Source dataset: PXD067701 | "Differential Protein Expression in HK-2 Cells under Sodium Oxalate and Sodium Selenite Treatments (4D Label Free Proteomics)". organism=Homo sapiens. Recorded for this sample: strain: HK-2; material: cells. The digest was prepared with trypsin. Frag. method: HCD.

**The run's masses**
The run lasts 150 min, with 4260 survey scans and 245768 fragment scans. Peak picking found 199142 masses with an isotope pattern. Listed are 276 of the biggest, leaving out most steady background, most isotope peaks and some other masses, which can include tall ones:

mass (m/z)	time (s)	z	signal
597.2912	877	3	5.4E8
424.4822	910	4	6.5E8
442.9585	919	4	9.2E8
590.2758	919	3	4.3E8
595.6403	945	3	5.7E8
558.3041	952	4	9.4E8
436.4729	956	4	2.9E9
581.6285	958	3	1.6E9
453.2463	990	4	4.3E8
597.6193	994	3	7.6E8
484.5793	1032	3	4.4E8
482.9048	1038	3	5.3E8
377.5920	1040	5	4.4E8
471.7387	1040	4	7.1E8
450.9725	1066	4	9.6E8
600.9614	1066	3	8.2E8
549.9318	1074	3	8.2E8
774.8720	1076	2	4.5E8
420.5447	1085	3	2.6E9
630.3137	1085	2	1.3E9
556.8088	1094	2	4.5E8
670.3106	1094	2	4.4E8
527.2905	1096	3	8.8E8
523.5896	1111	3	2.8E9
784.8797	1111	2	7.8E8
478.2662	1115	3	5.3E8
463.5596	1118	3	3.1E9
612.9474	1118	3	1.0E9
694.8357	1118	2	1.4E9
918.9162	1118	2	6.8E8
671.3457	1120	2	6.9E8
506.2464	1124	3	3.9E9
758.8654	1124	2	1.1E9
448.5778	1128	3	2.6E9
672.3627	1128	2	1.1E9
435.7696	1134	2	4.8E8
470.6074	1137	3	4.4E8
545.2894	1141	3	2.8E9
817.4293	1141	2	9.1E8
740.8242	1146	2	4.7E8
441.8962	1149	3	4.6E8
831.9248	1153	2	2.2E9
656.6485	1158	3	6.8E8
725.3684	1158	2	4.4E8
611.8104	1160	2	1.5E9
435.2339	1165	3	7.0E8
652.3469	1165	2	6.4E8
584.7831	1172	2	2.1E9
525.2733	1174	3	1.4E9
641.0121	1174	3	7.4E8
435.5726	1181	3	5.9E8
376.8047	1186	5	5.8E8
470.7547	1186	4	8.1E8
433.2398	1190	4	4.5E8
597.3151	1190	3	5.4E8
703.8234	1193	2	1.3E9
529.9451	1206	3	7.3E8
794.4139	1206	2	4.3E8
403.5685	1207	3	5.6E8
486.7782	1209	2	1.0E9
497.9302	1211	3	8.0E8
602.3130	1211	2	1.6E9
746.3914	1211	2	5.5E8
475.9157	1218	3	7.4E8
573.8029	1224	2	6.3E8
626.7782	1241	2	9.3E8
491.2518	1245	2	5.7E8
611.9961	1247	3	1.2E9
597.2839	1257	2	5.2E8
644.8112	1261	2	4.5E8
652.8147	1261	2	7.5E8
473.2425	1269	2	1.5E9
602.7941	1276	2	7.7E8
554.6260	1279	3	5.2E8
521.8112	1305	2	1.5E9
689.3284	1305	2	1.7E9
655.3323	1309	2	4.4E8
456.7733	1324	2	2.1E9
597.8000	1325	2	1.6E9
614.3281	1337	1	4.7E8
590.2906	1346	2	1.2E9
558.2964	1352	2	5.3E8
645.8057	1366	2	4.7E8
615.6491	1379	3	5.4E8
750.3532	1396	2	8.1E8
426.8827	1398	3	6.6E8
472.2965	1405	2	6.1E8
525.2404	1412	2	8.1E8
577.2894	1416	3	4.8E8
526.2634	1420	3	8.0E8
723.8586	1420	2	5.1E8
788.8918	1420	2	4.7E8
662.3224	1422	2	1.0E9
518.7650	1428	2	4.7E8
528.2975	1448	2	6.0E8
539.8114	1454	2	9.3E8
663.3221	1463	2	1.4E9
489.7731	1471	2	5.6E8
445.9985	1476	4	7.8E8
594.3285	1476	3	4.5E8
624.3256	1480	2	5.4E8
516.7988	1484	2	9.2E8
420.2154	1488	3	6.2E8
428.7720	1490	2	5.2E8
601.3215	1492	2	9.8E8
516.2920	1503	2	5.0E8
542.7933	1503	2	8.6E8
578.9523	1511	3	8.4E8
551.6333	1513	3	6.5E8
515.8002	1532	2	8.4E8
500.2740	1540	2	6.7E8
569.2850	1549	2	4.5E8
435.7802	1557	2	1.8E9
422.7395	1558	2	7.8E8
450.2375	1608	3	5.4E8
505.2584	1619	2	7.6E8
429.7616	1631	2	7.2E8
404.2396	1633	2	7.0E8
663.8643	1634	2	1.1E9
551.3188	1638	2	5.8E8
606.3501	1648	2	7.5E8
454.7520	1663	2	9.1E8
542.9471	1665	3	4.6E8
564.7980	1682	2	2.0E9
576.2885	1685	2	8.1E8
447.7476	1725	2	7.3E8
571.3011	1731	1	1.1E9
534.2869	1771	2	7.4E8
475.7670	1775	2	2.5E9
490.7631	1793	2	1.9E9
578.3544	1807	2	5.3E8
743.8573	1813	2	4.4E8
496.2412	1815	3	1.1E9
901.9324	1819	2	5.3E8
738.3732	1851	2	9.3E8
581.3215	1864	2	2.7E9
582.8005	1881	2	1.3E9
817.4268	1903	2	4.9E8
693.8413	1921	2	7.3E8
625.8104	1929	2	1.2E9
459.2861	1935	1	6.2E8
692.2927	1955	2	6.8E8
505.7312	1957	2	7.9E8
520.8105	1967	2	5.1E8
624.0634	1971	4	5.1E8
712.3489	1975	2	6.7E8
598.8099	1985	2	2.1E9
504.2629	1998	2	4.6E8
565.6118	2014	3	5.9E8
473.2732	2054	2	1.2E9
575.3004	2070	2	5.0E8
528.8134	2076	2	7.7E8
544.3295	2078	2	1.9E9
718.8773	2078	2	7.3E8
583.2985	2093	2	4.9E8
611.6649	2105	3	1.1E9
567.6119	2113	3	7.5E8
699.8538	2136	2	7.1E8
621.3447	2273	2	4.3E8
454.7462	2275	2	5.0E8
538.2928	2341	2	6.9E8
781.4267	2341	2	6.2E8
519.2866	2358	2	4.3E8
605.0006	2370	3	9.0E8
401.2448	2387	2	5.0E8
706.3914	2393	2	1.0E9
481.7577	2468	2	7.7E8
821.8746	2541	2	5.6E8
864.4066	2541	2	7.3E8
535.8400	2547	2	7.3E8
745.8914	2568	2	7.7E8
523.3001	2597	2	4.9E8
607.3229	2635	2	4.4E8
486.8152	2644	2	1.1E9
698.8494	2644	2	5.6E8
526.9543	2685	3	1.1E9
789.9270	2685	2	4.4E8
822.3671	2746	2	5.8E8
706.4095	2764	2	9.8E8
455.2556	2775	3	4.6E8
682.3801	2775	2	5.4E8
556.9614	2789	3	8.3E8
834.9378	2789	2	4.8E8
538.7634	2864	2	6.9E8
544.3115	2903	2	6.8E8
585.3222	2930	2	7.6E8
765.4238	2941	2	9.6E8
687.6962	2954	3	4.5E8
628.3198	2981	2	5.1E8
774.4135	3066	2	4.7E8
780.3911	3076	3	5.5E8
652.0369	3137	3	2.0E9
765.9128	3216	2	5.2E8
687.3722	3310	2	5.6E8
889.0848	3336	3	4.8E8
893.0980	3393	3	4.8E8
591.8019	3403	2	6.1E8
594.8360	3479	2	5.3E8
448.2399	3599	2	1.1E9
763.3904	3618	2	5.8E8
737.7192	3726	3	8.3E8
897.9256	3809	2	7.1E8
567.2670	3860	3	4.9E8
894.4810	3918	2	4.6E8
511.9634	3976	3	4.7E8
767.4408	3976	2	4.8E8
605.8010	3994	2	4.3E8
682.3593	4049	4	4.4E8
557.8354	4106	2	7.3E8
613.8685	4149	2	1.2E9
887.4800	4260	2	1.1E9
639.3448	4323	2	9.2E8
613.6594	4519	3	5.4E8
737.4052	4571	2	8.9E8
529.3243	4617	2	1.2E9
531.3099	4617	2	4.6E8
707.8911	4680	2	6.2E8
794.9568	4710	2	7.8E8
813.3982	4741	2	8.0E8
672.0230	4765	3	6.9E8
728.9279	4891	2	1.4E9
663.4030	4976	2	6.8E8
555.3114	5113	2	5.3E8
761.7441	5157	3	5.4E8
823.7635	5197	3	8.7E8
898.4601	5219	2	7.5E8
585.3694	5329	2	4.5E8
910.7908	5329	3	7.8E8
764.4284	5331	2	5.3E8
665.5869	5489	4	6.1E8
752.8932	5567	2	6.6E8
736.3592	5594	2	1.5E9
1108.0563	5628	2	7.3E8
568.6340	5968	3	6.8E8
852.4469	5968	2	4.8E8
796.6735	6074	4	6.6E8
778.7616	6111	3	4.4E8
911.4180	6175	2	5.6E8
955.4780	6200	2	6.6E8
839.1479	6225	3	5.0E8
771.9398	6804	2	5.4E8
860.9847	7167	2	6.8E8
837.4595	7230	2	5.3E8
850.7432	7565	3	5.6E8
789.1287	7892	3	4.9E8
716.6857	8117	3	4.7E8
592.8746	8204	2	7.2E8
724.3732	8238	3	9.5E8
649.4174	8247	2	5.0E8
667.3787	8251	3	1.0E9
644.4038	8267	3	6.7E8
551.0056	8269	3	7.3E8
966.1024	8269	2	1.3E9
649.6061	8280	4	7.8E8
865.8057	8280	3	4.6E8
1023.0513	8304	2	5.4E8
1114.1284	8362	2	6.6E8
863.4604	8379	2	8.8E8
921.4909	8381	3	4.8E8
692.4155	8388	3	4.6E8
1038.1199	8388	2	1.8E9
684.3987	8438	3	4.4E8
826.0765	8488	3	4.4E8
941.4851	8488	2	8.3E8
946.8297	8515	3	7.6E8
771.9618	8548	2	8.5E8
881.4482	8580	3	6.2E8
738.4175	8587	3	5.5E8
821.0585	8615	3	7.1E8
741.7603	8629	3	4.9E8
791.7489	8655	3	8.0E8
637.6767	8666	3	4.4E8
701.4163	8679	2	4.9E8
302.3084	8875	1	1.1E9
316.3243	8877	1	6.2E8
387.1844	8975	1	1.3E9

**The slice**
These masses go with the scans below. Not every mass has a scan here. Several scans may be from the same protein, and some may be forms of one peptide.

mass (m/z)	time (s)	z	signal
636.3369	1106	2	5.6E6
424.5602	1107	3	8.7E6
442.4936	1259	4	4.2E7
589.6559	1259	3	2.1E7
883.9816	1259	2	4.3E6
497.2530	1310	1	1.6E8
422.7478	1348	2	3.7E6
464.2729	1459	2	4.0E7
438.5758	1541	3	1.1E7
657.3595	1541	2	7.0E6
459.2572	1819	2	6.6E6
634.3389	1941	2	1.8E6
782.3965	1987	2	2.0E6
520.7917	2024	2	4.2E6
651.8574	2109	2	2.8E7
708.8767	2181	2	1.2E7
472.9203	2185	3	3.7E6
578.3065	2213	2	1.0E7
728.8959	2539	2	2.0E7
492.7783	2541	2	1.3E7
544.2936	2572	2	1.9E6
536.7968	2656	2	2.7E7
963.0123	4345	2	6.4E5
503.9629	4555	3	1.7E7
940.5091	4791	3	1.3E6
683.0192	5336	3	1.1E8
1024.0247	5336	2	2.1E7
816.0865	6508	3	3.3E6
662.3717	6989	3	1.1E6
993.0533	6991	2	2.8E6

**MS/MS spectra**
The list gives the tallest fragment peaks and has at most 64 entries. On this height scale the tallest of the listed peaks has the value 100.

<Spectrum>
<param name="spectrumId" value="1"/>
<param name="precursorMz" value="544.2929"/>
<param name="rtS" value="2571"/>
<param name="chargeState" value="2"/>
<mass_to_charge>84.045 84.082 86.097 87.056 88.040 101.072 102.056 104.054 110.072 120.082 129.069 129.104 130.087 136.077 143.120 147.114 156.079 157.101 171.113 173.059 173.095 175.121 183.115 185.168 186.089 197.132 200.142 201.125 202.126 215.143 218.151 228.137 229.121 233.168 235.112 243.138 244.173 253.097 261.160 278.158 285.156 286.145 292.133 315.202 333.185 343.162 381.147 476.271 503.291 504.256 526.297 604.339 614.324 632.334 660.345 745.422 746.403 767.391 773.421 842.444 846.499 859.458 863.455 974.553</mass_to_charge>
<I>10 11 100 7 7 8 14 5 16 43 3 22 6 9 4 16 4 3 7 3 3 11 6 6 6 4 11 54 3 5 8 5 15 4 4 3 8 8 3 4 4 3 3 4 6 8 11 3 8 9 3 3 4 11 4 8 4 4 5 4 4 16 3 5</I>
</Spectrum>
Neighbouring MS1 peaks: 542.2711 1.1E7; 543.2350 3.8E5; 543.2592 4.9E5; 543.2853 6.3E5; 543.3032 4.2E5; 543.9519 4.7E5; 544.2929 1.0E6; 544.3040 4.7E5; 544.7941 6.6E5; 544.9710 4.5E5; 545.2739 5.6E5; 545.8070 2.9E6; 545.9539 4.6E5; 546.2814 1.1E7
Top candidate: DINIEGLDAK
Probability: 0.99
Source protein: Neuroblast differentiation-associated protein AHNAK (AHNAK, Q09666)
Annotation: y1 147.114 | y2 218.151 | y3 333.185 | y5 503.291 | y6 632.334 | y7 745.422 | y8 859.458 | b2 229.121 | b3 343.162 | y1-H2O 129.104 | y1-NH3 130.087 | y2-H2O 200.142 | y5-H2O 2+ 243.138 | y6-H2O 614.324 | y8-NH3 842.444 | a1 88.040 | a2 201.125 | internal IN 228.137 | internal GLD 286.145 | immonium E-H2O 84.045 | immonium K-NH3 84.082 | immonium L/I 86.097 | immonium N 87.056 | immonium E 102.056

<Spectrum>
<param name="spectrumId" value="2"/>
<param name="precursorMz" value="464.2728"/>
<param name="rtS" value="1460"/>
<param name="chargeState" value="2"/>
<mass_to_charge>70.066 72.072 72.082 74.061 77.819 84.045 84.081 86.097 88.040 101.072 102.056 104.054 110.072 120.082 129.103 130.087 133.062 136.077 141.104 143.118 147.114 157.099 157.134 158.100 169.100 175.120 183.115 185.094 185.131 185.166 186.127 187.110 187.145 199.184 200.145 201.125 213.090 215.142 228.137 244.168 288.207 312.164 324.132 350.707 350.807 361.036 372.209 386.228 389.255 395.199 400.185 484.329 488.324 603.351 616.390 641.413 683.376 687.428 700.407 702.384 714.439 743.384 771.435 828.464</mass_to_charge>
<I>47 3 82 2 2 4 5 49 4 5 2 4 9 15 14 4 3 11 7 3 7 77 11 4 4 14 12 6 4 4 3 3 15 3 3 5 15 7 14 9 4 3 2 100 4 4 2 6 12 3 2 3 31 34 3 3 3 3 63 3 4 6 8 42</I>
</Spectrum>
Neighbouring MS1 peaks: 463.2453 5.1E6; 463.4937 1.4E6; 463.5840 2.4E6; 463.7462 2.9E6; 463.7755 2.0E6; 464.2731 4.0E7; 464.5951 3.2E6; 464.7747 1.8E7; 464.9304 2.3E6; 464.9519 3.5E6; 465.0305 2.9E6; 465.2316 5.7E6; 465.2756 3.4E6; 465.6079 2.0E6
Top candidate: VGAPDVTLR
Probability: 0.99
Source protein: Neuroblast differentiation-associated protein AHNAK (AHNAK, Q09666)
Annotation: y1 175.120 | y2 288.207 | y3 389.255 | y4 488.324 | y5 603.351 | y6 700.407 | y6 2+ 350.707 | y7 771.435 | y7 2+ 386.228 | y8 828.464 | b2 157.099 | b3 228.137 | y6-NH3 683.376 | a2 129.103 | a3 200.145 | internal AP-CO 141.104 | internal AP 169.100 | internal VT-H2O 183.115 | internal PD-CO 185.094 | internal TL-CO 187.145 | internal VT 201.125 | internal PD 213.090 | internal TL 215.142 | immonium P 70.066 | immonium V 72.082 | immonium T 74.061 | immonium L/I 86.097 | immonium D 88.040 | b2 M+1 158.100

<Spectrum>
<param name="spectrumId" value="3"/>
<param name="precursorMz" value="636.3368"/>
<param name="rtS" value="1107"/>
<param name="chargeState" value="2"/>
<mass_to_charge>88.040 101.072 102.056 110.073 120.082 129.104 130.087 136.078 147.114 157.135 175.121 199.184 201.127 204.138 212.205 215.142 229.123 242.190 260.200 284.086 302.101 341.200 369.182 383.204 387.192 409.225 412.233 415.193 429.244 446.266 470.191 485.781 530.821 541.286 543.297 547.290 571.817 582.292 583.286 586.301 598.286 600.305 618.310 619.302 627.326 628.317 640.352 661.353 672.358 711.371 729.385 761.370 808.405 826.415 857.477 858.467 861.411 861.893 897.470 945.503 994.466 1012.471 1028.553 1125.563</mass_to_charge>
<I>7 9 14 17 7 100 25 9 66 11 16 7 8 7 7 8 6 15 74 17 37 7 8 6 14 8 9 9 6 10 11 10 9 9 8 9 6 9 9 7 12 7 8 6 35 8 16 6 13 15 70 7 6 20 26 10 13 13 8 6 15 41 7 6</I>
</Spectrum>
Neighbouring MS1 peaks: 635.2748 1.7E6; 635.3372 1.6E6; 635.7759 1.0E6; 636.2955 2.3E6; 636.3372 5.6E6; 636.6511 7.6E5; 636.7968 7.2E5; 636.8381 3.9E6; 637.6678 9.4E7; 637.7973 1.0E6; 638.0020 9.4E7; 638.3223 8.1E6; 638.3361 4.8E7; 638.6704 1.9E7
Top candidate: EGDLKGPEADIK
Probability: 0.99
Source protein: Neuroblast differentiation-associated protein AHNAK (AHNAK, Q09666)
Annotation: y1 147.114 | y2 260.200 | y4 446.266 | y6 672.358 | y7 729.385 | y8 857.477 | y8 2+ 429.244 | y9 2+ 485.781 | y10 2+ 543.297 | y11 2+ 571.817 | b3 302.101 | b6 600.305 | b10 1012.471 | b11 1125.563 | y1-H2O 129.104 | y1-NH3 130.087 | y2-H2O 242.190 | y7-H2O 711.371 | b6-H2O 582.292 | b10-H2O 994.466 | a1 102.056 | precursor-H2O 2+ 627.326 | immonium D 88.040

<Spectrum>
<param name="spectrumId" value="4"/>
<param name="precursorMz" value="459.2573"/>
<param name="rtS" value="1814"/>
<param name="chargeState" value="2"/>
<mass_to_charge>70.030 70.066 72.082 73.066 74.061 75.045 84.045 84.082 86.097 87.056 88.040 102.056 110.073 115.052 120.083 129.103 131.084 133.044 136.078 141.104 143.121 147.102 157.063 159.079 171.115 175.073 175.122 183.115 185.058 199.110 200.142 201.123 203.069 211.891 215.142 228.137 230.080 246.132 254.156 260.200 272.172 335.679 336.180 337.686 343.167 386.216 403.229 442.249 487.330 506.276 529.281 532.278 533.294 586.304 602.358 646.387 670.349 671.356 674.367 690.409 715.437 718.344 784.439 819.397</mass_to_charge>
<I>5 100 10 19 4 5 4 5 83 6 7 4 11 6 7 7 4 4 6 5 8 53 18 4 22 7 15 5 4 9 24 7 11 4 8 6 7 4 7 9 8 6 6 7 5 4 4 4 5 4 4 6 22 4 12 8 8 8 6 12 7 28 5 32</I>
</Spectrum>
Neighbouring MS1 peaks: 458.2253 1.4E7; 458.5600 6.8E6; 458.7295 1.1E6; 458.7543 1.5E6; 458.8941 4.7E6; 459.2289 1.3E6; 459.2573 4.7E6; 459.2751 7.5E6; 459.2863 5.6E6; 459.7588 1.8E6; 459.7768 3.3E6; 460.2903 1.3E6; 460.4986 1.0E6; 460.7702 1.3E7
Top candidate: SDIDLNLK
Probability: 0.65
Next best: other (0.35)
Source protein: Neuroblast differentiation-associated protein AHNAK (AHNAK, Q09666), if the peptide is right
Annotation: y2 260.200 | y4 487.330 | y5 602.358 | y6 715.437 | b2 203.069 | y1-H2O 129.103 | b2-H2O 185.058 | a2 175.073 | immonium K-NH3 84.082 | immonium L/I 86.097 | immonium N 87.056 | immonium D 88.040

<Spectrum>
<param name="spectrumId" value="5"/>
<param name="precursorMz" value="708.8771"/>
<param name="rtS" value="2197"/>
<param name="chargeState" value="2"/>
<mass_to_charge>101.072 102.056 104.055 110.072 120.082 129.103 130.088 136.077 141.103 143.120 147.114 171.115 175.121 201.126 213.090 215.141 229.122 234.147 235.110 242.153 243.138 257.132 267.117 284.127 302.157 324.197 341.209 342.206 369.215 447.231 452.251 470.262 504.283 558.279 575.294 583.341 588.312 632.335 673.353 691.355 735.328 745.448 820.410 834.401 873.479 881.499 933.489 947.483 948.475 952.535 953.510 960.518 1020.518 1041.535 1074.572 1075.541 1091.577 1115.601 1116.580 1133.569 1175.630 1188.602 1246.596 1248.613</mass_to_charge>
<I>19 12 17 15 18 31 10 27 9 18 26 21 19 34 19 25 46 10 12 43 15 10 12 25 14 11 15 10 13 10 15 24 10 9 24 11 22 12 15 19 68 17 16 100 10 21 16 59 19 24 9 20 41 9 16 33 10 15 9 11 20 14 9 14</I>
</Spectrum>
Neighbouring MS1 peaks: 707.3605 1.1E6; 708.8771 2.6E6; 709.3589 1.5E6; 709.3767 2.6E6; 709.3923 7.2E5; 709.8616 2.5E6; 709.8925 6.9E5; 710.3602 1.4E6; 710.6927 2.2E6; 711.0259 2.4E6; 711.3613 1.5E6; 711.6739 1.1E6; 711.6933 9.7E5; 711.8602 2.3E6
Top candidate: APDLSLEASEGSIK
Probability: 0.99
Source protein: Neuroblast differentiation-associated protein AHNAK (AHNAK, Q09666)
Annotation: y1 147.114 | y7 691.355 | y8 820.410 | y9 933.489 | y10 1020.518 | y12 1248.613 | y13 2+ 673.353 | b3 284.127 | y1-H2O 129.103 | y1-NH3 130.088 | y11-H2O 1115.601 | y11-NH3 1116.580 | a2 141.103 | immonium E 102.056

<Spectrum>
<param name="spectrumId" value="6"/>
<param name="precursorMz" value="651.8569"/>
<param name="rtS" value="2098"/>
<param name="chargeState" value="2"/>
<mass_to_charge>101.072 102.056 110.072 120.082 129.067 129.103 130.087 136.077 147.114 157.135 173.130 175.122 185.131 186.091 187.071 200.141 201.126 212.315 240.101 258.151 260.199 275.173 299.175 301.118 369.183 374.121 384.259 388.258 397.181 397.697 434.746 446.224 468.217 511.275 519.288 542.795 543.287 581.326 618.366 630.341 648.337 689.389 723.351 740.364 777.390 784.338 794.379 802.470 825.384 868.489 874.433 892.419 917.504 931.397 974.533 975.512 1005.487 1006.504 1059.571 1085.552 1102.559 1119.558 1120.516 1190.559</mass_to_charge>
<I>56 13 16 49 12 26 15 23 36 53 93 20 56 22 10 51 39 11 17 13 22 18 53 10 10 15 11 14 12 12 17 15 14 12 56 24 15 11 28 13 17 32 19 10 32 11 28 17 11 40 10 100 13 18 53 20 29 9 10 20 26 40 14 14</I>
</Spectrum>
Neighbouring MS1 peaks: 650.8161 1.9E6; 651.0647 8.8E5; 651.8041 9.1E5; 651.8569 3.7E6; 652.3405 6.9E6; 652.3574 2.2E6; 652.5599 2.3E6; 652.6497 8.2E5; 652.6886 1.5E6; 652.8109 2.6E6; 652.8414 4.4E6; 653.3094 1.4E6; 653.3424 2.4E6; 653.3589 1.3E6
Top candidate: SLQGDLAVSGDIK
Probability: 0.99
Source protein: Neuroblast differentiation-associated protein AHNAK (AHNAK, Q09666)
Annotation: y1 147.114 | y2 260.199 | y5 519.288 | y7 689.389 | y8 802.470 | y9 917.504 | y10 974.533 | b2 201.126 | y1-H2O 129.103 | y1-NH3 130.087 | y11-NH3 1085.552 | y11-H2O 2+ 542.795 | y11-NH3 2+ 543.287 | b4-NH3 369.183 | a2 173.130 | internal LQG 299.175 | internal QGD 301.118 | immonium Q 101.072

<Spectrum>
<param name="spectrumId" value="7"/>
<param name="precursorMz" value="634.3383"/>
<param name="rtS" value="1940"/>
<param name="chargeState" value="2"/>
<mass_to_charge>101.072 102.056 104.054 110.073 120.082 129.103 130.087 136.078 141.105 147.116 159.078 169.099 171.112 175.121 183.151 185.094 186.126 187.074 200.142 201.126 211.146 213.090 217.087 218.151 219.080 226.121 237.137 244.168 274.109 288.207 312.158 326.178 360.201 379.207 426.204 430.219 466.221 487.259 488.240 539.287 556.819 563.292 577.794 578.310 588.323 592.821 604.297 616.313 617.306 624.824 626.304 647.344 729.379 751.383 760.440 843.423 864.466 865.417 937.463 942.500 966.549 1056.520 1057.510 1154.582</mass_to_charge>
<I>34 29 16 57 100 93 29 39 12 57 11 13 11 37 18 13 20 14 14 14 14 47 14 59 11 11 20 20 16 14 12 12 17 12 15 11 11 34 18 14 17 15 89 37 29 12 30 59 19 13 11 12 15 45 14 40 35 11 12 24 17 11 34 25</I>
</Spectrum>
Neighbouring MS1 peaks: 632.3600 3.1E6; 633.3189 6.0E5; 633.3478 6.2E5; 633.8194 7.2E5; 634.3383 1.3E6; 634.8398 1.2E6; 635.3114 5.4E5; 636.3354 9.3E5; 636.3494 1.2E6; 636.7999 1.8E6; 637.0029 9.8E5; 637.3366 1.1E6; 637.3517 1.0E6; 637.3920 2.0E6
Top candidate: IPDVNIEGPDAK
Probability: 0.99
Source protein: Neuroblast differentiation-associated protein AHNAK (AHNAK, Q09666)
Annotation: y1 147.116 | y2 218.151 | y5 487.259 | y7 729.379 | y8 843.423 | y9 942.500 | y10 1057.510 | y11 1154.582 | y11 2+ 577.794 | b2 211.146 | b3 326.178 | b5 539.287 | y1-H2O 129.103 | y1-NH3 130.087 | y2-H2O 200.142 | y2-NH3 201.126 | a2 183.151 | internal PDV 312.158 | internal PDVN 426.204 | immonium E 102.056

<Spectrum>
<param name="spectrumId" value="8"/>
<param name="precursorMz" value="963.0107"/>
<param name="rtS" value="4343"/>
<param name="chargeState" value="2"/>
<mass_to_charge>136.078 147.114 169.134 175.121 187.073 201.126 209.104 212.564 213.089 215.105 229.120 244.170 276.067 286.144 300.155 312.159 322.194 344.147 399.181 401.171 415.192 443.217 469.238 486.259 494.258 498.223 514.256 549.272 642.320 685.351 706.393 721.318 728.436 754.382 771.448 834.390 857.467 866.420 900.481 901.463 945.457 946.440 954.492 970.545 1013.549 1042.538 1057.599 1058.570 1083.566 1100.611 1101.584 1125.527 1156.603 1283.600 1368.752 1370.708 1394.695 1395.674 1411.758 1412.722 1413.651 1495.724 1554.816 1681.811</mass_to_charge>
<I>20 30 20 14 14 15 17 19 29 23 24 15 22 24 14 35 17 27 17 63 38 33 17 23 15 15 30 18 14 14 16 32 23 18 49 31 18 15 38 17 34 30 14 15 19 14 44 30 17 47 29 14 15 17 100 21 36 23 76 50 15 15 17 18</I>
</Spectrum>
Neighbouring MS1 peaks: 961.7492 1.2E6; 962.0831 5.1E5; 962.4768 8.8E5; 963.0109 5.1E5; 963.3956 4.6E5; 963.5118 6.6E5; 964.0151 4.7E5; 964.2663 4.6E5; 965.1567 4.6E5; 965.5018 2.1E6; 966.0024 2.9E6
Top candidate: VDIDAPDVSIEGPDAK(carb)LK
Probability: 0.30
Next best: VDIDAPDVSIEGPDAKLK(carb) (0.10); other (0.60)
Source protein: Neuroblast differentiation-associated protein AHNAK (AHNAK, Q09666), if the peptide is right
Annotation (best match): y1 147.114 | y7 771.448 | y8 900.481 | y9 1013.549 | y10 1100.611 | y13 1411.758 | y13 2+ 706.393 | b2 215.105 | b4 443.217 | b5 514.256 | y10-NH3 1083.566 | a5 486.259 | precursor-NH3 2+ 954.492 | internal PDV 312.159 | internal DID 344.147

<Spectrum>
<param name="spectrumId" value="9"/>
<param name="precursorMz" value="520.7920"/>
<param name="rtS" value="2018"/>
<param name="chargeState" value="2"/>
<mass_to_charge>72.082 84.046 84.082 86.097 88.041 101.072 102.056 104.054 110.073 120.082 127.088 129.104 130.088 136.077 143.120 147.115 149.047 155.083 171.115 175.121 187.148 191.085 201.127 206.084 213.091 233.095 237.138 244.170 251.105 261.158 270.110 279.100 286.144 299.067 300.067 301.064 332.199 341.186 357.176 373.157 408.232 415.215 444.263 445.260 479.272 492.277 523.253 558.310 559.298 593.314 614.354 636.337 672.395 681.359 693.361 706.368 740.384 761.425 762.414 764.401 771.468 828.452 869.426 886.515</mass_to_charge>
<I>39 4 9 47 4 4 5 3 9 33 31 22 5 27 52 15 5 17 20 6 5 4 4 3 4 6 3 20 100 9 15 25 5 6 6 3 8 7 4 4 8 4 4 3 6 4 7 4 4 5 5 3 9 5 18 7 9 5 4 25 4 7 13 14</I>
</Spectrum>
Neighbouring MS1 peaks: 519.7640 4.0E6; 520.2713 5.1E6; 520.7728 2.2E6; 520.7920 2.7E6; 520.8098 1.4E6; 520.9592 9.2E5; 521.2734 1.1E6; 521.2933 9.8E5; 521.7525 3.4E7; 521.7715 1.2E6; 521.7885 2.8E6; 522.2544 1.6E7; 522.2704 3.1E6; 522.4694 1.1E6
Top candidate: GPDVDVTLPK
Probability: 0.80
Next best: other (0.20)
Source protein: Neuroblast differentiation-associated protein AHNAK (AHNAK, Q09666), if the peptide is right
Annotation: y1 147.115 | y2 244.170 | y6 672.395 | y7 771.468 | y9 2+ 492.277 | b2 155.083 | b3 270.110 | y1-H2O 129.104 | y1-NH3 130.088 | a2 127.088 | immonium V 72.082 | immonium K-NH3 84.082 | immonium L/I 86.097 | immonium D 88.041

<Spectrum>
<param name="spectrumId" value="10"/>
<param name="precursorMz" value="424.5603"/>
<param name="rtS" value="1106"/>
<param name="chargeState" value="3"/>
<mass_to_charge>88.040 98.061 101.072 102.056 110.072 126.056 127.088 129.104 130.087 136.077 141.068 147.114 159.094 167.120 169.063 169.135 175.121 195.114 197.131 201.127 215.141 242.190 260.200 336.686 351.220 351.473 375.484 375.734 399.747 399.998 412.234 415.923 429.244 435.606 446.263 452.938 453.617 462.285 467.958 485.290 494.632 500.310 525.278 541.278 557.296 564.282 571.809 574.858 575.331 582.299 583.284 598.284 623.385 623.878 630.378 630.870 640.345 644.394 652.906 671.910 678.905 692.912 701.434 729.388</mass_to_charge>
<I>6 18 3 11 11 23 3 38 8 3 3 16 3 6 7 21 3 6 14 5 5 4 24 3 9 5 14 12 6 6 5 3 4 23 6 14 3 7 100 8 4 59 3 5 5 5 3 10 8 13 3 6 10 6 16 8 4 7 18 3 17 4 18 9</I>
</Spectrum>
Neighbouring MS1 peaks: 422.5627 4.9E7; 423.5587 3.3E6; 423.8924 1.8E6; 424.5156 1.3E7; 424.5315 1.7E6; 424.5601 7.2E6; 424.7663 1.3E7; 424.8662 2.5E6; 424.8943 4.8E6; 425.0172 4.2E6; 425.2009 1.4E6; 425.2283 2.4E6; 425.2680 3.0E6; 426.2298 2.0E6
Same neutral mass as scan 3, at another charge and at about the same time. The peaks in common include scan 3's y1, y2, y4, y7, y8 2+ and y11 2+.
Top candidate: EGDLKGPEADIK
Probability: 0.99
Source protein: Neuroblast differentiation-associated protein AHNAK (AHNAK, Q09666)
Annotation: y1 147.114 | y2 260.200 | y4 446.263 | y6 2+ 336.686 | y7 729.388 | y8 2+ 429.244 | y11 2+ 571.809 | y1-H2O 129.104 | y1-NH3 130.087 | y2-H2O 242.190 | y5-H2O 557.296 | b2-H2O 169.063 | b5-H2O 525.278 | b6-H2O 582.299 | b6-NH3 583.284 | a1 102.056 | immonium D 88.040

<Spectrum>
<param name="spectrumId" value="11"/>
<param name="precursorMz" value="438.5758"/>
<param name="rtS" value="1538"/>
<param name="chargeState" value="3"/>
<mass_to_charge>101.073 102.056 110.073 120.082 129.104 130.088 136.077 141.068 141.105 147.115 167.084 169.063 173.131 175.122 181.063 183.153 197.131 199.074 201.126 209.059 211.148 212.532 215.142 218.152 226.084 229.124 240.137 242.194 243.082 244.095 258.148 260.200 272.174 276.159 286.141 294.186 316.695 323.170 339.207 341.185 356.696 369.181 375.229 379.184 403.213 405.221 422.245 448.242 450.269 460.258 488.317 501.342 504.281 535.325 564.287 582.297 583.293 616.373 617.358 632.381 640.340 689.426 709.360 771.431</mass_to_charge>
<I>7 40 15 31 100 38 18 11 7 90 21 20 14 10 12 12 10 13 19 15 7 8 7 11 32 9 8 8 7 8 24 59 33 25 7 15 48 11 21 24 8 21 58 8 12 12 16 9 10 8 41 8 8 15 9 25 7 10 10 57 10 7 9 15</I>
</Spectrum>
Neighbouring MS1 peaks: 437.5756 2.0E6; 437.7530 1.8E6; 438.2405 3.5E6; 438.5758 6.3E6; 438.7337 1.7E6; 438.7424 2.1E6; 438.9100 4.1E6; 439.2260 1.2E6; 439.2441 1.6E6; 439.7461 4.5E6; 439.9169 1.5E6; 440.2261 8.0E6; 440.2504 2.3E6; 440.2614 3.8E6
Top candidate: EGDLKGPEIDIK
Probability: 0.99
Source protein: Neuroblast differentiation-associated protein AHNAK (AHNAK, Q09666)
Annotation: y1 147.115 | y2 260.200 | y3 375.229 | y4 488.317 | y5 617.358 | y7 771.431 | y8 2+ 450.269 | y1-H2O 129.104 | y1-NH3 130.088 | b2-H2O 169.063 | b6-H2O 582.297 | a1 102.056 | internal GDL 286.141

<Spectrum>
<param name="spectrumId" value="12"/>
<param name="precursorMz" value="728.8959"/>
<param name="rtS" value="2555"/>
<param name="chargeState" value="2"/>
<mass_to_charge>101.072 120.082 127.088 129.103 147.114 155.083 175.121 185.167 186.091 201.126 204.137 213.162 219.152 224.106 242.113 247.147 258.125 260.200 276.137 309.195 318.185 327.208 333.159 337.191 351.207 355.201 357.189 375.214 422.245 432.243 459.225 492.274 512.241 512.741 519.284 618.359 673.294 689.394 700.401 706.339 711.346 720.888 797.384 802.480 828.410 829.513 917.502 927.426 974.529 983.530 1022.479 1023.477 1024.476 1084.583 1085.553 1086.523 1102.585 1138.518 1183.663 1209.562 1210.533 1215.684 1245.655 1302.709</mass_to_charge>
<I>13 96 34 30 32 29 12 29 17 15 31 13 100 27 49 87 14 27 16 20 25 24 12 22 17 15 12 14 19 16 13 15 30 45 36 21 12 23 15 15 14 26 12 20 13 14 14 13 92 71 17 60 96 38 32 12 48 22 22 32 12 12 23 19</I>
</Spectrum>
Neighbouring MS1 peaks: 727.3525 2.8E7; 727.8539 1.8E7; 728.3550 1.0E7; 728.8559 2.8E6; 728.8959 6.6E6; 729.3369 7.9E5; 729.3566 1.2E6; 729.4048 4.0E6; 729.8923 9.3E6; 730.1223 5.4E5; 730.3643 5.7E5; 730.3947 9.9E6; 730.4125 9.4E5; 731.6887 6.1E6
Relative to scan 6, this peptide measures about 154.08 Da heavier. The peaks in common include scan 6's y1, y2, y5, y7, y8, y9 and y10. Shifted by that mass: scan 6's b2 to 355.201 (b4 here).
Top candidate: GPSLQGDLAVSGDIK
Probability: 0.99
Source protein: Neuroblast differentiation-associated protein AHNAK (AHNAK, Q09666)
Annotation: y1 147.114 | y2 260.200 | y5 519.284 | y6 618.359 | y7 689.394 | y8 802.480 | y9 917.502 | y10 974.529 | y11 1102.585 | y12 1215.684 | y13 1302.709 | b2 155.083 | b3 242.113 | b4 355.201 | y1-H2O 129.103 | y11-H2O 1084.583 | y11-NH3 1085.553 | b3-H2O 224.106 | b4-H2O 337.191 | a2 127.088 | a4 327.208 | immonium Q 101.072
Probably mixed in: VFANPEDC(cam)VAFGK (2+), giving y2 204.137 | b2 247.147 | b3 318.185 | y3 351.207 | y4 422.245 | y9 1022.479

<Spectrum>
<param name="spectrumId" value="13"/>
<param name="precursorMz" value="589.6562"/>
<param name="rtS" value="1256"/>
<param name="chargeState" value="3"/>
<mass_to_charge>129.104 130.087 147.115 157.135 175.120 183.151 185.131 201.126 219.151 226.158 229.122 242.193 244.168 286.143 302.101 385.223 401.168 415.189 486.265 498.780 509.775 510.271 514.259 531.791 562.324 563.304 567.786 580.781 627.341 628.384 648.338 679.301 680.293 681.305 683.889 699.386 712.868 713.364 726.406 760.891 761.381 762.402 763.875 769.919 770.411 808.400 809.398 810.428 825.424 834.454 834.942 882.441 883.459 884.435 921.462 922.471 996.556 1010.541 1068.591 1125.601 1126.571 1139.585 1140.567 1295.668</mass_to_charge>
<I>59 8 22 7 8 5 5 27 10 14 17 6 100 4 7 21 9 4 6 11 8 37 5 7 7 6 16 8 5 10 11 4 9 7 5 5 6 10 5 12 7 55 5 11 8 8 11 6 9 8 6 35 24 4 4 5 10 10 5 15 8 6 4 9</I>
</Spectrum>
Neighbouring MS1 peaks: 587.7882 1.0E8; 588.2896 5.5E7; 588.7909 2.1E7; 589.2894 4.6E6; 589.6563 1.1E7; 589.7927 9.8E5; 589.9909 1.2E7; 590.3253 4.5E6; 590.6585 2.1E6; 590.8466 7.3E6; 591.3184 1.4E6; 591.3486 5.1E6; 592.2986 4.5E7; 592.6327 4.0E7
Top candidate: VEGDLKGPEVDIRDPK
Probability: 0.98
Source protein: Neuroblast differentiation-associated protein AHNAK (AHNAK, Q09666)
Annotation: y1 147.115 | y2 244.168 | y5 628.384 | y8 2+ 486.265 | y9 1068.591 | y10 1125.601 | y10 2+ 563.304 | y11 2+ 627.341 | y12 2+ 683.889 | y14 2+ 769.919 | y15 2+ 834.454 | b2 229.122 | b3 286.143 | b4 401.168 | b5 514.259 | b7 699.386 | b11 1139.585 | b14 2+ 762.402 | y1-H2O 129.104 | y1-NH3 130.087 | y2-H2O 226.158 | y15-H2O 2+ 825.424 | a2 201.126 | internal EGD 302.101 | internal DIR 385.223 | internal EGDL 415.189

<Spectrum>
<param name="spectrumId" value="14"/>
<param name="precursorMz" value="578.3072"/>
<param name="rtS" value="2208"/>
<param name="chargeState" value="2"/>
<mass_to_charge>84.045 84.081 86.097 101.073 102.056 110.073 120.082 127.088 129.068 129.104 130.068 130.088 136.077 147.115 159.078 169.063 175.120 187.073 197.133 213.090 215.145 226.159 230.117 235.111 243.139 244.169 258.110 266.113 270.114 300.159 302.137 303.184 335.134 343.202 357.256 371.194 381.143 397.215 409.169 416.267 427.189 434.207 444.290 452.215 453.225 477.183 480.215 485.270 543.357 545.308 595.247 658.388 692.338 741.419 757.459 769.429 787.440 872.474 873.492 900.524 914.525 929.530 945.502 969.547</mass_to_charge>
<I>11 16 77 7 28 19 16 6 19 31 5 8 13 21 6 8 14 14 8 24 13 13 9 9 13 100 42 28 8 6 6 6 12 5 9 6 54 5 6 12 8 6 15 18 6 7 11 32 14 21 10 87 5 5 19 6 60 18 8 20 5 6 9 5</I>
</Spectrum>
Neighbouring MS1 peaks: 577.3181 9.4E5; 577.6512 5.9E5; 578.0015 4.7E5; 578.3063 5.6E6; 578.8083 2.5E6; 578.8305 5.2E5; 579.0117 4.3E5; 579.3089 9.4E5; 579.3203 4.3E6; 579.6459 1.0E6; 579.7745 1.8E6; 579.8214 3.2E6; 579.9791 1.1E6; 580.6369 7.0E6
Top candidate: EGPDVDVSLPK
Probability: 0.99
Source protein: Neuroblast differentiation-associated protein AHNAK (AHNAK, Q09666)
Annotation: y1 147.115 | y2 244.169 | y3 357.256 | y4 444.290 | y5 543.357 | y6 658.388 | y7 757.459 | y8 872.474 | y9 969.547 | y9 2+ 485.270 | b2 187.073 | y1-H2O 129.104 | y1-NH3 130.088 | y2-H2O 226.159 | b2-H2O 169.063 | b3-H2O 266.113 | b4-H2O 381.143 | b5-H2O 480.215 | b6-H2O 595.247 | a1 102.056 | a2 159.078 | internal PD 213.090 | internal GPD 270.114 | internal DVS 302.137 | internal PDVD 427.189 | immonium E-H2O 84.045 | immonium K-NH3 84.081 | immonium L/I 86.097

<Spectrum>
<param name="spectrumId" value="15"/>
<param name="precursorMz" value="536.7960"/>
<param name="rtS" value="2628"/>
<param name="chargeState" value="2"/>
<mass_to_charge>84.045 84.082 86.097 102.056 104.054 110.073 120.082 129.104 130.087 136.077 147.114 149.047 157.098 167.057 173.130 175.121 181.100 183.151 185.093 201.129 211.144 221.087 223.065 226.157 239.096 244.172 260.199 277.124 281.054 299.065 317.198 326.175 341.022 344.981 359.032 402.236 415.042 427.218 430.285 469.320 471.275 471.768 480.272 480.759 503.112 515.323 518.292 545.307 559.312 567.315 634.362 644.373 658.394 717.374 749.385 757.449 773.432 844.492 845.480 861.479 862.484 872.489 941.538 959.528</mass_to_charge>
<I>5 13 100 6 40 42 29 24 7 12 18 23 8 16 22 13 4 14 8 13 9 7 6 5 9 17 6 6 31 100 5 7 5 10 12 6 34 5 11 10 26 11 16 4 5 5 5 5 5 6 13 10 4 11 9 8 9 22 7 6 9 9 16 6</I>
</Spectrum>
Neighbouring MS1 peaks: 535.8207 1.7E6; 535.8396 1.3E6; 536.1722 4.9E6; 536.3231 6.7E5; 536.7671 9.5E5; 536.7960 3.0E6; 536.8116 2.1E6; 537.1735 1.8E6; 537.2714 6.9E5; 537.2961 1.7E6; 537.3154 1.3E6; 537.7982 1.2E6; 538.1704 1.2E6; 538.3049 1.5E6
Top candidate: MPSLEISAPK
Probability: 0.99
Source protein: Neuroblast differentiation-associated protein AHNAK (AHNAK, Q09666)
Annotation: y1 147.114 | y2 244.172 | y4 402.236 | y5 515.323 | y6 644.373 | y7 757.449 | y8 844.492 | y9 941.538 | y9 2+ 471.275 | y1-H2O 129.104 | y1-NH3 130.087 | y2-H2O 226.157 | immonium E-H2O 84.045 | immonium K-NH3 84.082 | immonium L/I 86.097 | immonium E 102.056 | immonium M 104.054

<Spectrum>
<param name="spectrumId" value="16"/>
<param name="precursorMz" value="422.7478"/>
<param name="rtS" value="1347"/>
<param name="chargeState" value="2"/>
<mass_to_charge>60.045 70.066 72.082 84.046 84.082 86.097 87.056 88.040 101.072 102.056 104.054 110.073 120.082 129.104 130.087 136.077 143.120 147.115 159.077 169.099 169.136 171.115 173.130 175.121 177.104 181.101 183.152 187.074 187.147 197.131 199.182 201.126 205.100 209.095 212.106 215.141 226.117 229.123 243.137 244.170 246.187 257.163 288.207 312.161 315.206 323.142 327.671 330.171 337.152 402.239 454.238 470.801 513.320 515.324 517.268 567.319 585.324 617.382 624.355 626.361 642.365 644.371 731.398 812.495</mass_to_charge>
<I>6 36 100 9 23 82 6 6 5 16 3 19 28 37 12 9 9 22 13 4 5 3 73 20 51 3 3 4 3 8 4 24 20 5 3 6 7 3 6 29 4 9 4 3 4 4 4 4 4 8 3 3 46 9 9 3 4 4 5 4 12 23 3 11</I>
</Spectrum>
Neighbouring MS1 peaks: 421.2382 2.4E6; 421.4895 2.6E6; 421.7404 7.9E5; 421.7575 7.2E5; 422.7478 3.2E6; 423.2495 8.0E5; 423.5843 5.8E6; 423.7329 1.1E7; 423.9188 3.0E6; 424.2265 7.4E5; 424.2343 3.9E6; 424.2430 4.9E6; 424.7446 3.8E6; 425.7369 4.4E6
Compared with scan 15, this peptide measures about 228.10 Da lighter. Shared peaks include that scan's y1, y2, y4, y5 and y6.
Top candidate: SLEISAPK
Probability: 0.99
Source protein: Neuroblast differentiation-associated protein AHNAK (AHNAK, Q09666)
Annotation: y1 147.115 | y2 244.170 | y3 315.206 | y4 402.239 | y5 515.324 | y6 644.371 | b2 201.126 | b3 330.171 | y1-H2O 129.104 | y1-NH3 130.087 | y6-H2O 626.361 | b3-H2O 312.161 | a1 60.045 | a2 173.130 | immonium P 70.066 | immonium E-H2O 84.046 | immonium K-NH3 84.082 | immonium L/I 86.097 | immonium E 102.056

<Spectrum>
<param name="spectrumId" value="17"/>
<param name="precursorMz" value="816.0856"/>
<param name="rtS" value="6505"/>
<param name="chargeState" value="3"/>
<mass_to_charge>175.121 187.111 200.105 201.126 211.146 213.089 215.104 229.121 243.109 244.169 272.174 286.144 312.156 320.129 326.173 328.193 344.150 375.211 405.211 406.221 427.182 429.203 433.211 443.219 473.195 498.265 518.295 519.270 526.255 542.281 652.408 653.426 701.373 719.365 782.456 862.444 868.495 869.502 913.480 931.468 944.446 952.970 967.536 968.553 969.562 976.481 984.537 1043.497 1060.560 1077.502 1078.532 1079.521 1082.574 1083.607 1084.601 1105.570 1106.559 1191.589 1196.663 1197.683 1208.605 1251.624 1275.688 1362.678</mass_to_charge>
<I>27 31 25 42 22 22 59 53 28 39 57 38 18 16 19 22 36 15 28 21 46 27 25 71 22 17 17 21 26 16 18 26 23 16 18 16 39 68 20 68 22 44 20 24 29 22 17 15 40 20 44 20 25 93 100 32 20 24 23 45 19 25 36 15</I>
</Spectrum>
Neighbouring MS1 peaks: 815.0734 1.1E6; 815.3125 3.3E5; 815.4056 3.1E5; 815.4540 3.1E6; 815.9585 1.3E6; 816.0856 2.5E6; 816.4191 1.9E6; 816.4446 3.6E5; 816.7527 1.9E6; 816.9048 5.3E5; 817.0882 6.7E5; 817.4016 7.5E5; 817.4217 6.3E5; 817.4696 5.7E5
Top candidate: VDIDVPDVDVQGPDWHLK(carb)MPK
Probability: 0.40
Next best: other (0.60)
Source protein: Neuroblast differentiation-associated protein AHNAK (AHNAK, Q09666), if the peptide is right
Annotation: y2 244.169 | y3 375.211 | y10 1251.624 | y16 2+ 952.970 | b2 215.104 | b3 328.193 | b4 443.219 | b5 542.281 | y11-NH3 1362.678 | y16-NH3 2+ 944.446 | a2 187.111

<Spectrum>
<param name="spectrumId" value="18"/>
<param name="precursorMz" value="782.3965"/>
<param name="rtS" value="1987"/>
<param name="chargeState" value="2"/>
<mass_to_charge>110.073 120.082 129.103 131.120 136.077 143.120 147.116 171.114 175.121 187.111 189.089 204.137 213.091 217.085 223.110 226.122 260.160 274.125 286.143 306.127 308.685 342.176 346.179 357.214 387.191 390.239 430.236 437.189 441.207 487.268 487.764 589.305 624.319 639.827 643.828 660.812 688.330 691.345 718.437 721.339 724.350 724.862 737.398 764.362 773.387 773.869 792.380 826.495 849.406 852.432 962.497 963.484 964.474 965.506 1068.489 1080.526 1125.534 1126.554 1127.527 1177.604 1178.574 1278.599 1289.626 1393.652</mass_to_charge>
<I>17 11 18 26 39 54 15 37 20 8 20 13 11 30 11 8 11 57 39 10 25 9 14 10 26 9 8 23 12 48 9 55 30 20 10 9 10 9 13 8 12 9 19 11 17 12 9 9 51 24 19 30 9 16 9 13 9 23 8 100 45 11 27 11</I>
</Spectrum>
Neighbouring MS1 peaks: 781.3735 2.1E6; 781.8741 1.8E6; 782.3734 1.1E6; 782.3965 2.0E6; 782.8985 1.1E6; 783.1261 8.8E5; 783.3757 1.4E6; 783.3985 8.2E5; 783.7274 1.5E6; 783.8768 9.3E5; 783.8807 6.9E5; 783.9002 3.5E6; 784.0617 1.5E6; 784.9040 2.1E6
Top candidate: GIDTPDIDIHGPEGK
Probability: 0.99
Source protein: Neuroblast differentiation-associated protein AHNAK (AHNAK, Q09666)
Annotation: y1 147.116 | y2 204.137 | y4 430.236 | y6 624.319 | y7 737.398 | y8 852.432 | y9 965.506 | y10 1080.526 | y11 1177.604 | y11 2+ 589.305 | y12 2+ 639.827 | y13 1393.652 | b2 171.114 | b3 286.143 | b4 387.191 | y1-H2O 129.103 | y2-NH3 187.111 | y13-H2O 2+ 688.330 | a2 143.120 | precursor-H2O 2+ 773.387 | precursor-NH3 2+ 773.869 | internal DT-CO 189.089 | internal PD 213.091 | internal DT 217.085 | internal PDIDIH 691.345 | immonium H 110.073

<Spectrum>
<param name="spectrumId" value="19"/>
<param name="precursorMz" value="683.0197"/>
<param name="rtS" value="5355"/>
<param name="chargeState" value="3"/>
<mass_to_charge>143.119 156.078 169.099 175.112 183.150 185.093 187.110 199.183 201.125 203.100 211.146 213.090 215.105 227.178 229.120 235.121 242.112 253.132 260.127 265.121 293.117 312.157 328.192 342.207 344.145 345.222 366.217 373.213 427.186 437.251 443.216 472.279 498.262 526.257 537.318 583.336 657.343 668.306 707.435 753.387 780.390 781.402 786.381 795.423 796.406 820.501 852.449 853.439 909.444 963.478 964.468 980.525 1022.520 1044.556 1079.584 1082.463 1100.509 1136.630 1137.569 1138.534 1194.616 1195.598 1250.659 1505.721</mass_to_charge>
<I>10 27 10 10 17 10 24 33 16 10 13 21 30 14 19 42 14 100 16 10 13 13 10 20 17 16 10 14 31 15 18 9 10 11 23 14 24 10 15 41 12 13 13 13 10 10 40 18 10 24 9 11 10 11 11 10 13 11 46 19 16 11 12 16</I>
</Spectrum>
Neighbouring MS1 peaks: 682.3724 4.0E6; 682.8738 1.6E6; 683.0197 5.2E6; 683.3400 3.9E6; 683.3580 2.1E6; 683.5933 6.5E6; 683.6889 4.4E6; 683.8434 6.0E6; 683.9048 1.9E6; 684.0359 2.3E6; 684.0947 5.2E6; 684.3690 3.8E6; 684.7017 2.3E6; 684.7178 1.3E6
Top candidate: VDIDVPDVDVQGPDWHLK
Probability: 0.99
Source protein: Neuroblast differentiation-associated protein AHNAK (AHNAK, Q09666)
Annotation: y4 583.336 | y6 795.423 | y7 852.449 | y9 1079.584 | y10 1194.616 | y13 1505.721 | y13 2+ 753.387 | b2 215.105 | b3 328.192 | b4 443.216 | b8 853.439 | b11 1195.598 | y8-NH3 963.478 | a2 187.110 | internal DVP 312.157 | internal DVPD 427.186 | internal PDVDV 526.257

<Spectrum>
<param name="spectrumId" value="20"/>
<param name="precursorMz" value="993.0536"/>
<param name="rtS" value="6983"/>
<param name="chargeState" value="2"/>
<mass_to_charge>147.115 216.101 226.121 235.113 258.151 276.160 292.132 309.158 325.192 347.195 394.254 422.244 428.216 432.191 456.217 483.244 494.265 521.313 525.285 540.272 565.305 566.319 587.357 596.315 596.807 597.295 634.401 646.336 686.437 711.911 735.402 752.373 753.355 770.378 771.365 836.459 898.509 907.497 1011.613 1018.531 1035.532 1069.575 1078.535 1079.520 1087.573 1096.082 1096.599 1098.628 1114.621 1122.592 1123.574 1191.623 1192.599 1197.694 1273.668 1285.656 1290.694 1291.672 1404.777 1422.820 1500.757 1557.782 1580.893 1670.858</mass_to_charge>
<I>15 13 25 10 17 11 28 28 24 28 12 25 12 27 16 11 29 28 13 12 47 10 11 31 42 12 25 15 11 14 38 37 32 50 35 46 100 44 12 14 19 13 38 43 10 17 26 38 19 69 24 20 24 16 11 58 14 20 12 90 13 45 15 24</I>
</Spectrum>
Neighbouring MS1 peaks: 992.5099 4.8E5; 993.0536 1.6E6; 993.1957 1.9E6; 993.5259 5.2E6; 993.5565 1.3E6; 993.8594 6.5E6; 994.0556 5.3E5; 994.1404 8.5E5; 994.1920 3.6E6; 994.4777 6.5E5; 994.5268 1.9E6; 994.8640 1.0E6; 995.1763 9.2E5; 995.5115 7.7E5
Top candidate: SFGISAPQVSIPDVNVNLK
Probability: 0.90
Source protein: Neuroblast differentiation-associated protein AHNAK (AHNAK, Q09666)
Annotation: y1 147.115 | y5 587.357 | y8 898.509 | y10 1098.628 | y11 1197.694 | y13 1422.820 | y13 2+ 711.911 | y15 1580.893 | b2 235.113 | b3 292.132 | b11-H2O 1069.575 | internal PQV 325.192 | internal DVNV 428.216

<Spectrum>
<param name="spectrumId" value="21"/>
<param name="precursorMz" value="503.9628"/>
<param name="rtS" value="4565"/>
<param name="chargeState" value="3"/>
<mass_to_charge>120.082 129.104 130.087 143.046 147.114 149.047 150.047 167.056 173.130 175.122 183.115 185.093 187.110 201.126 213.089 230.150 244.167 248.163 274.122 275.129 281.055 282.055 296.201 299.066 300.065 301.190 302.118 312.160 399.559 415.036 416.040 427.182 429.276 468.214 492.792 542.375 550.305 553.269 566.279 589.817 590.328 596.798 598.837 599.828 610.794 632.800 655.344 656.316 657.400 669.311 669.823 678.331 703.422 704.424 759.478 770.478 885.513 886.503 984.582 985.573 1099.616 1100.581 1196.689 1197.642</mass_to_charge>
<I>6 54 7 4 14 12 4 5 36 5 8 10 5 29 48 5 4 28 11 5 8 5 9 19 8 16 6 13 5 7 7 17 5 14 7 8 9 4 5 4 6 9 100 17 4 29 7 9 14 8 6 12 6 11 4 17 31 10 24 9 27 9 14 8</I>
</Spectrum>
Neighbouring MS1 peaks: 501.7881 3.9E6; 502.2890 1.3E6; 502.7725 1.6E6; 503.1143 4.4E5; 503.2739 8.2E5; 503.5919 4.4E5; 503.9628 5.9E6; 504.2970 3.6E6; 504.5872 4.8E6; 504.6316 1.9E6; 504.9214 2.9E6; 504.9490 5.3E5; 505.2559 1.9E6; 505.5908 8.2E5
Top candidate: ISIPDVDLDLKGPK
Probability: 0.99
Source protein: Neuroblast differentiation-associated protein AHNAK (AHNAK, Q09666)
Annotation: y1 147.114 | y2 244.167 | y3 301.190 | y4 429.276 | y5 542.375 | y6 657.400 | y7 770.478 | y8 885.513 | y9 984.582 | y9 2+ 492.792 | y10 1099.616 | y10 2+ 550.305 | y11 2+ 598.837 | y11 3+ 399.559 | b2 201.126 | y1-H2O 129.104 | y1-NH3 130.087 | y11-H2O 2+ 589.817 | y11-NH3 2+ 590.328 | b2-H2O 183.115 | b3-H2O 296.201 | a2 173.130 | internal PD-CO 185.093 | internal PD 213.089 | internal PDV 312.160

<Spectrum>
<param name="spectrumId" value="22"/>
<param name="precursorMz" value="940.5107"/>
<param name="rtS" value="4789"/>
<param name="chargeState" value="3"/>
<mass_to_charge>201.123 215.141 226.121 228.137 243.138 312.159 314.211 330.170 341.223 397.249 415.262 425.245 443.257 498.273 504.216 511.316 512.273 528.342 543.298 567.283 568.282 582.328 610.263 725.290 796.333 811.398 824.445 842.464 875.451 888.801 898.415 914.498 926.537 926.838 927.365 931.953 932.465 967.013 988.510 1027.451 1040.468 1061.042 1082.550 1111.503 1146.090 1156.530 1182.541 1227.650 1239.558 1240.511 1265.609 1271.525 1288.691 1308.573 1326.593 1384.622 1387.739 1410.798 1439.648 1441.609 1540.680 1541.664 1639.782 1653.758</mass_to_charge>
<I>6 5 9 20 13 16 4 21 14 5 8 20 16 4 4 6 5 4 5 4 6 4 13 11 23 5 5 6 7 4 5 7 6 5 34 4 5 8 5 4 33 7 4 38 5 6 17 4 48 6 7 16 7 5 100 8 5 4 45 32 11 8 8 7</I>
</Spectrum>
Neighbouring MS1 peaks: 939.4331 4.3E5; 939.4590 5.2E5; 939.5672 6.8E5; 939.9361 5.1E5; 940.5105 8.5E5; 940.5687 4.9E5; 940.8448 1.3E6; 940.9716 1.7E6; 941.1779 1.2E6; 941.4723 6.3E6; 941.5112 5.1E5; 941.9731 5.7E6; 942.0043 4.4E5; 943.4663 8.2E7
Top candidate: no peptide assigned

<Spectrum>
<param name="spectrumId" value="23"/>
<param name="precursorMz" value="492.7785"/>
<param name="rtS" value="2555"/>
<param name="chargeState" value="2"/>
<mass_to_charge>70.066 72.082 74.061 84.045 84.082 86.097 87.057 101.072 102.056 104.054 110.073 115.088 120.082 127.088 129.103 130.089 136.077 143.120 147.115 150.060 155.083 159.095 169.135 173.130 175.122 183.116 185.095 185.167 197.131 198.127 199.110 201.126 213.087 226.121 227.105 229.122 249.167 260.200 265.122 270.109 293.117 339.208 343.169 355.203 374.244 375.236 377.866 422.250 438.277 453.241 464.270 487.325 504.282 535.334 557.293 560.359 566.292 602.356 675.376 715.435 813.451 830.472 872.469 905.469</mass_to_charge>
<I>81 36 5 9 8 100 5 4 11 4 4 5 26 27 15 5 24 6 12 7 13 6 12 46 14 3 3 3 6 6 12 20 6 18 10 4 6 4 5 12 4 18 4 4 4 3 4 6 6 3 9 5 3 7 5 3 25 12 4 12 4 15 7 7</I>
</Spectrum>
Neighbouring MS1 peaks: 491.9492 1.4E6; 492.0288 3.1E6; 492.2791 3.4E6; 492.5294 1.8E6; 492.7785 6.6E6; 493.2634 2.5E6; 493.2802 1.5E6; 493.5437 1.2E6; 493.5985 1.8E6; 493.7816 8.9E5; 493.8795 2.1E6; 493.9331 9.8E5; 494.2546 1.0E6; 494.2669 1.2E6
Top candidate: GPDLDLNLK
Probability: 0.99
Source protein: Neuroblast differentiation-associated protein AHNAK (AHNAK, Q09666)
Annotation: y1 147.115 | y2 260.200 | y3 374.244 | y4 487.325 | y5 602.356 | y6 715.435 | y7 830.472 | y8 2+ 464.270 | b2 155.083 | b3 270.109 | y1-H2O 129.103 | y1-NH3 130.089 | y7-NH3 813.451 | a2 127.088 | internal DL-CO 201.126 | internal DL 229.122 | immonium P 70.066 | immonium K-NH3 84.082 | immonium L/I 86.097 | immonium N 87.057

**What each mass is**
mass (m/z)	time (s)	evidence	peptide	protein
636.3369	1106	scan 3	EGDLKGPEADIK	AHNAK
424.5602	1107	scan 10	EGDLKGPEADIK	AHNAK
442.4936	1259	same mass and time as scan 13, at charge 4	VEGDLKGPEVDIRDPK	AHNAK
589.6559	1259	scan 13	VEGDLKGPEVDIRDPK	AHNAK
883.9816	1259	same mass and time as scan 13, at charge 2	VEGDLKGPEVDIRDPK	AHNAK
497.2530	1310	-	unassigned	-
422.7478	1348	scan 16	SLEISAPK	AHNAK
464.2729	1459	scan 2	VGAPDVTLR	AHNAK
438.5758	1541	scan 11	EGDLKGPEIDIK	AHNAK
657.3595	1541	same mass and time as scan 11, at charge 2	EGDLKGPEIDIK	AHNAK
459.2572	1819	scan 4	SDIDLNLK (uncertain)	AHNAK, if the peptide is right
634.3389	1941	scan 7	IPDVNIEGPDAK	AHNAK
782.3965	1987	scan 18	GIDTPDIDIHGPEGK	AHNAK
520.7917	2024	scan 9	GPDVDVTLPK (uncertain)	AHNAK, if the peptide is right
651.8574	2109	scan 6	SLQGDLAVSGDIK	AHNAK
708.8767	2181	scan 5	APDLSLEASEGSIK	AHNAK
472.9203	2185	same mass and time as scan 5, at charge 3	APDLSLEASEGSIK	AHNAK
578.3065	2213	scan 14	EGPDVDVSLPK	AHNAK
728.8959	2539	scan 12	GPSLQGDLAVSGDIK	AHNAK
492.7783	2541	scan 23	GPDLDLNLK	AHNAK
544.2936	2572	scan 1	DINIEGLDAK	AHNAK
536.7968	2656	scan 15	MPSLEISAPK	AHNAK
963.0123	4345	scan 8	VDIDAPDVSIEGPDAK(carb)LK (only a guess)	AHNAK, if the peptide is right
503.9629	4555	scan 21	ISIPDVDLDLKGPK	AHNAK
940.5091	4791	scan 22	unassigned	-
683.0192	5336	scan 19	VDIDVPDVDVQGPDWHLK	AHNAK
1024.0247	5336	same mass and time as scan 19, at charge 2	VDIDVPDVDVQGPDWHLK	AHNAK
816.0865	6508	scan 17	VDIDVPDVDVQGPDWHLK(carb)MPK (only a guess)	AHNAK, if the peptide is right
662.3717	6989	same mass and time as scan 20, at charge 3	SFGISAPQVSIPDVNVNLK	AHNAK
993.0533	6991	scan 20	SFGISAPQVSIPDVNVNLK	AHNAK

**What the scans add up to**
- Scans 1, 2, 3, 5, 6, 7, 10, 11, 12, 13, 14, 15, 16, 18, 19, 20, 21 and 23: 17 peptides of Neuroblast differentiation-associated protein AHNAK (AHNAK, Q09666). These scans cover residues 4170-4187, 4411-4422, 4561-4575, 4618-4633, 4747-4758, 4796-4806, 4820-4831, 4849-4862, 4906-4915, 5172-5181, 5186-5204, 5299-5307, 5358-5381 and 5389-5402 of its 5890 residues. Scans 4, 8, 9 and 17 may belong here too.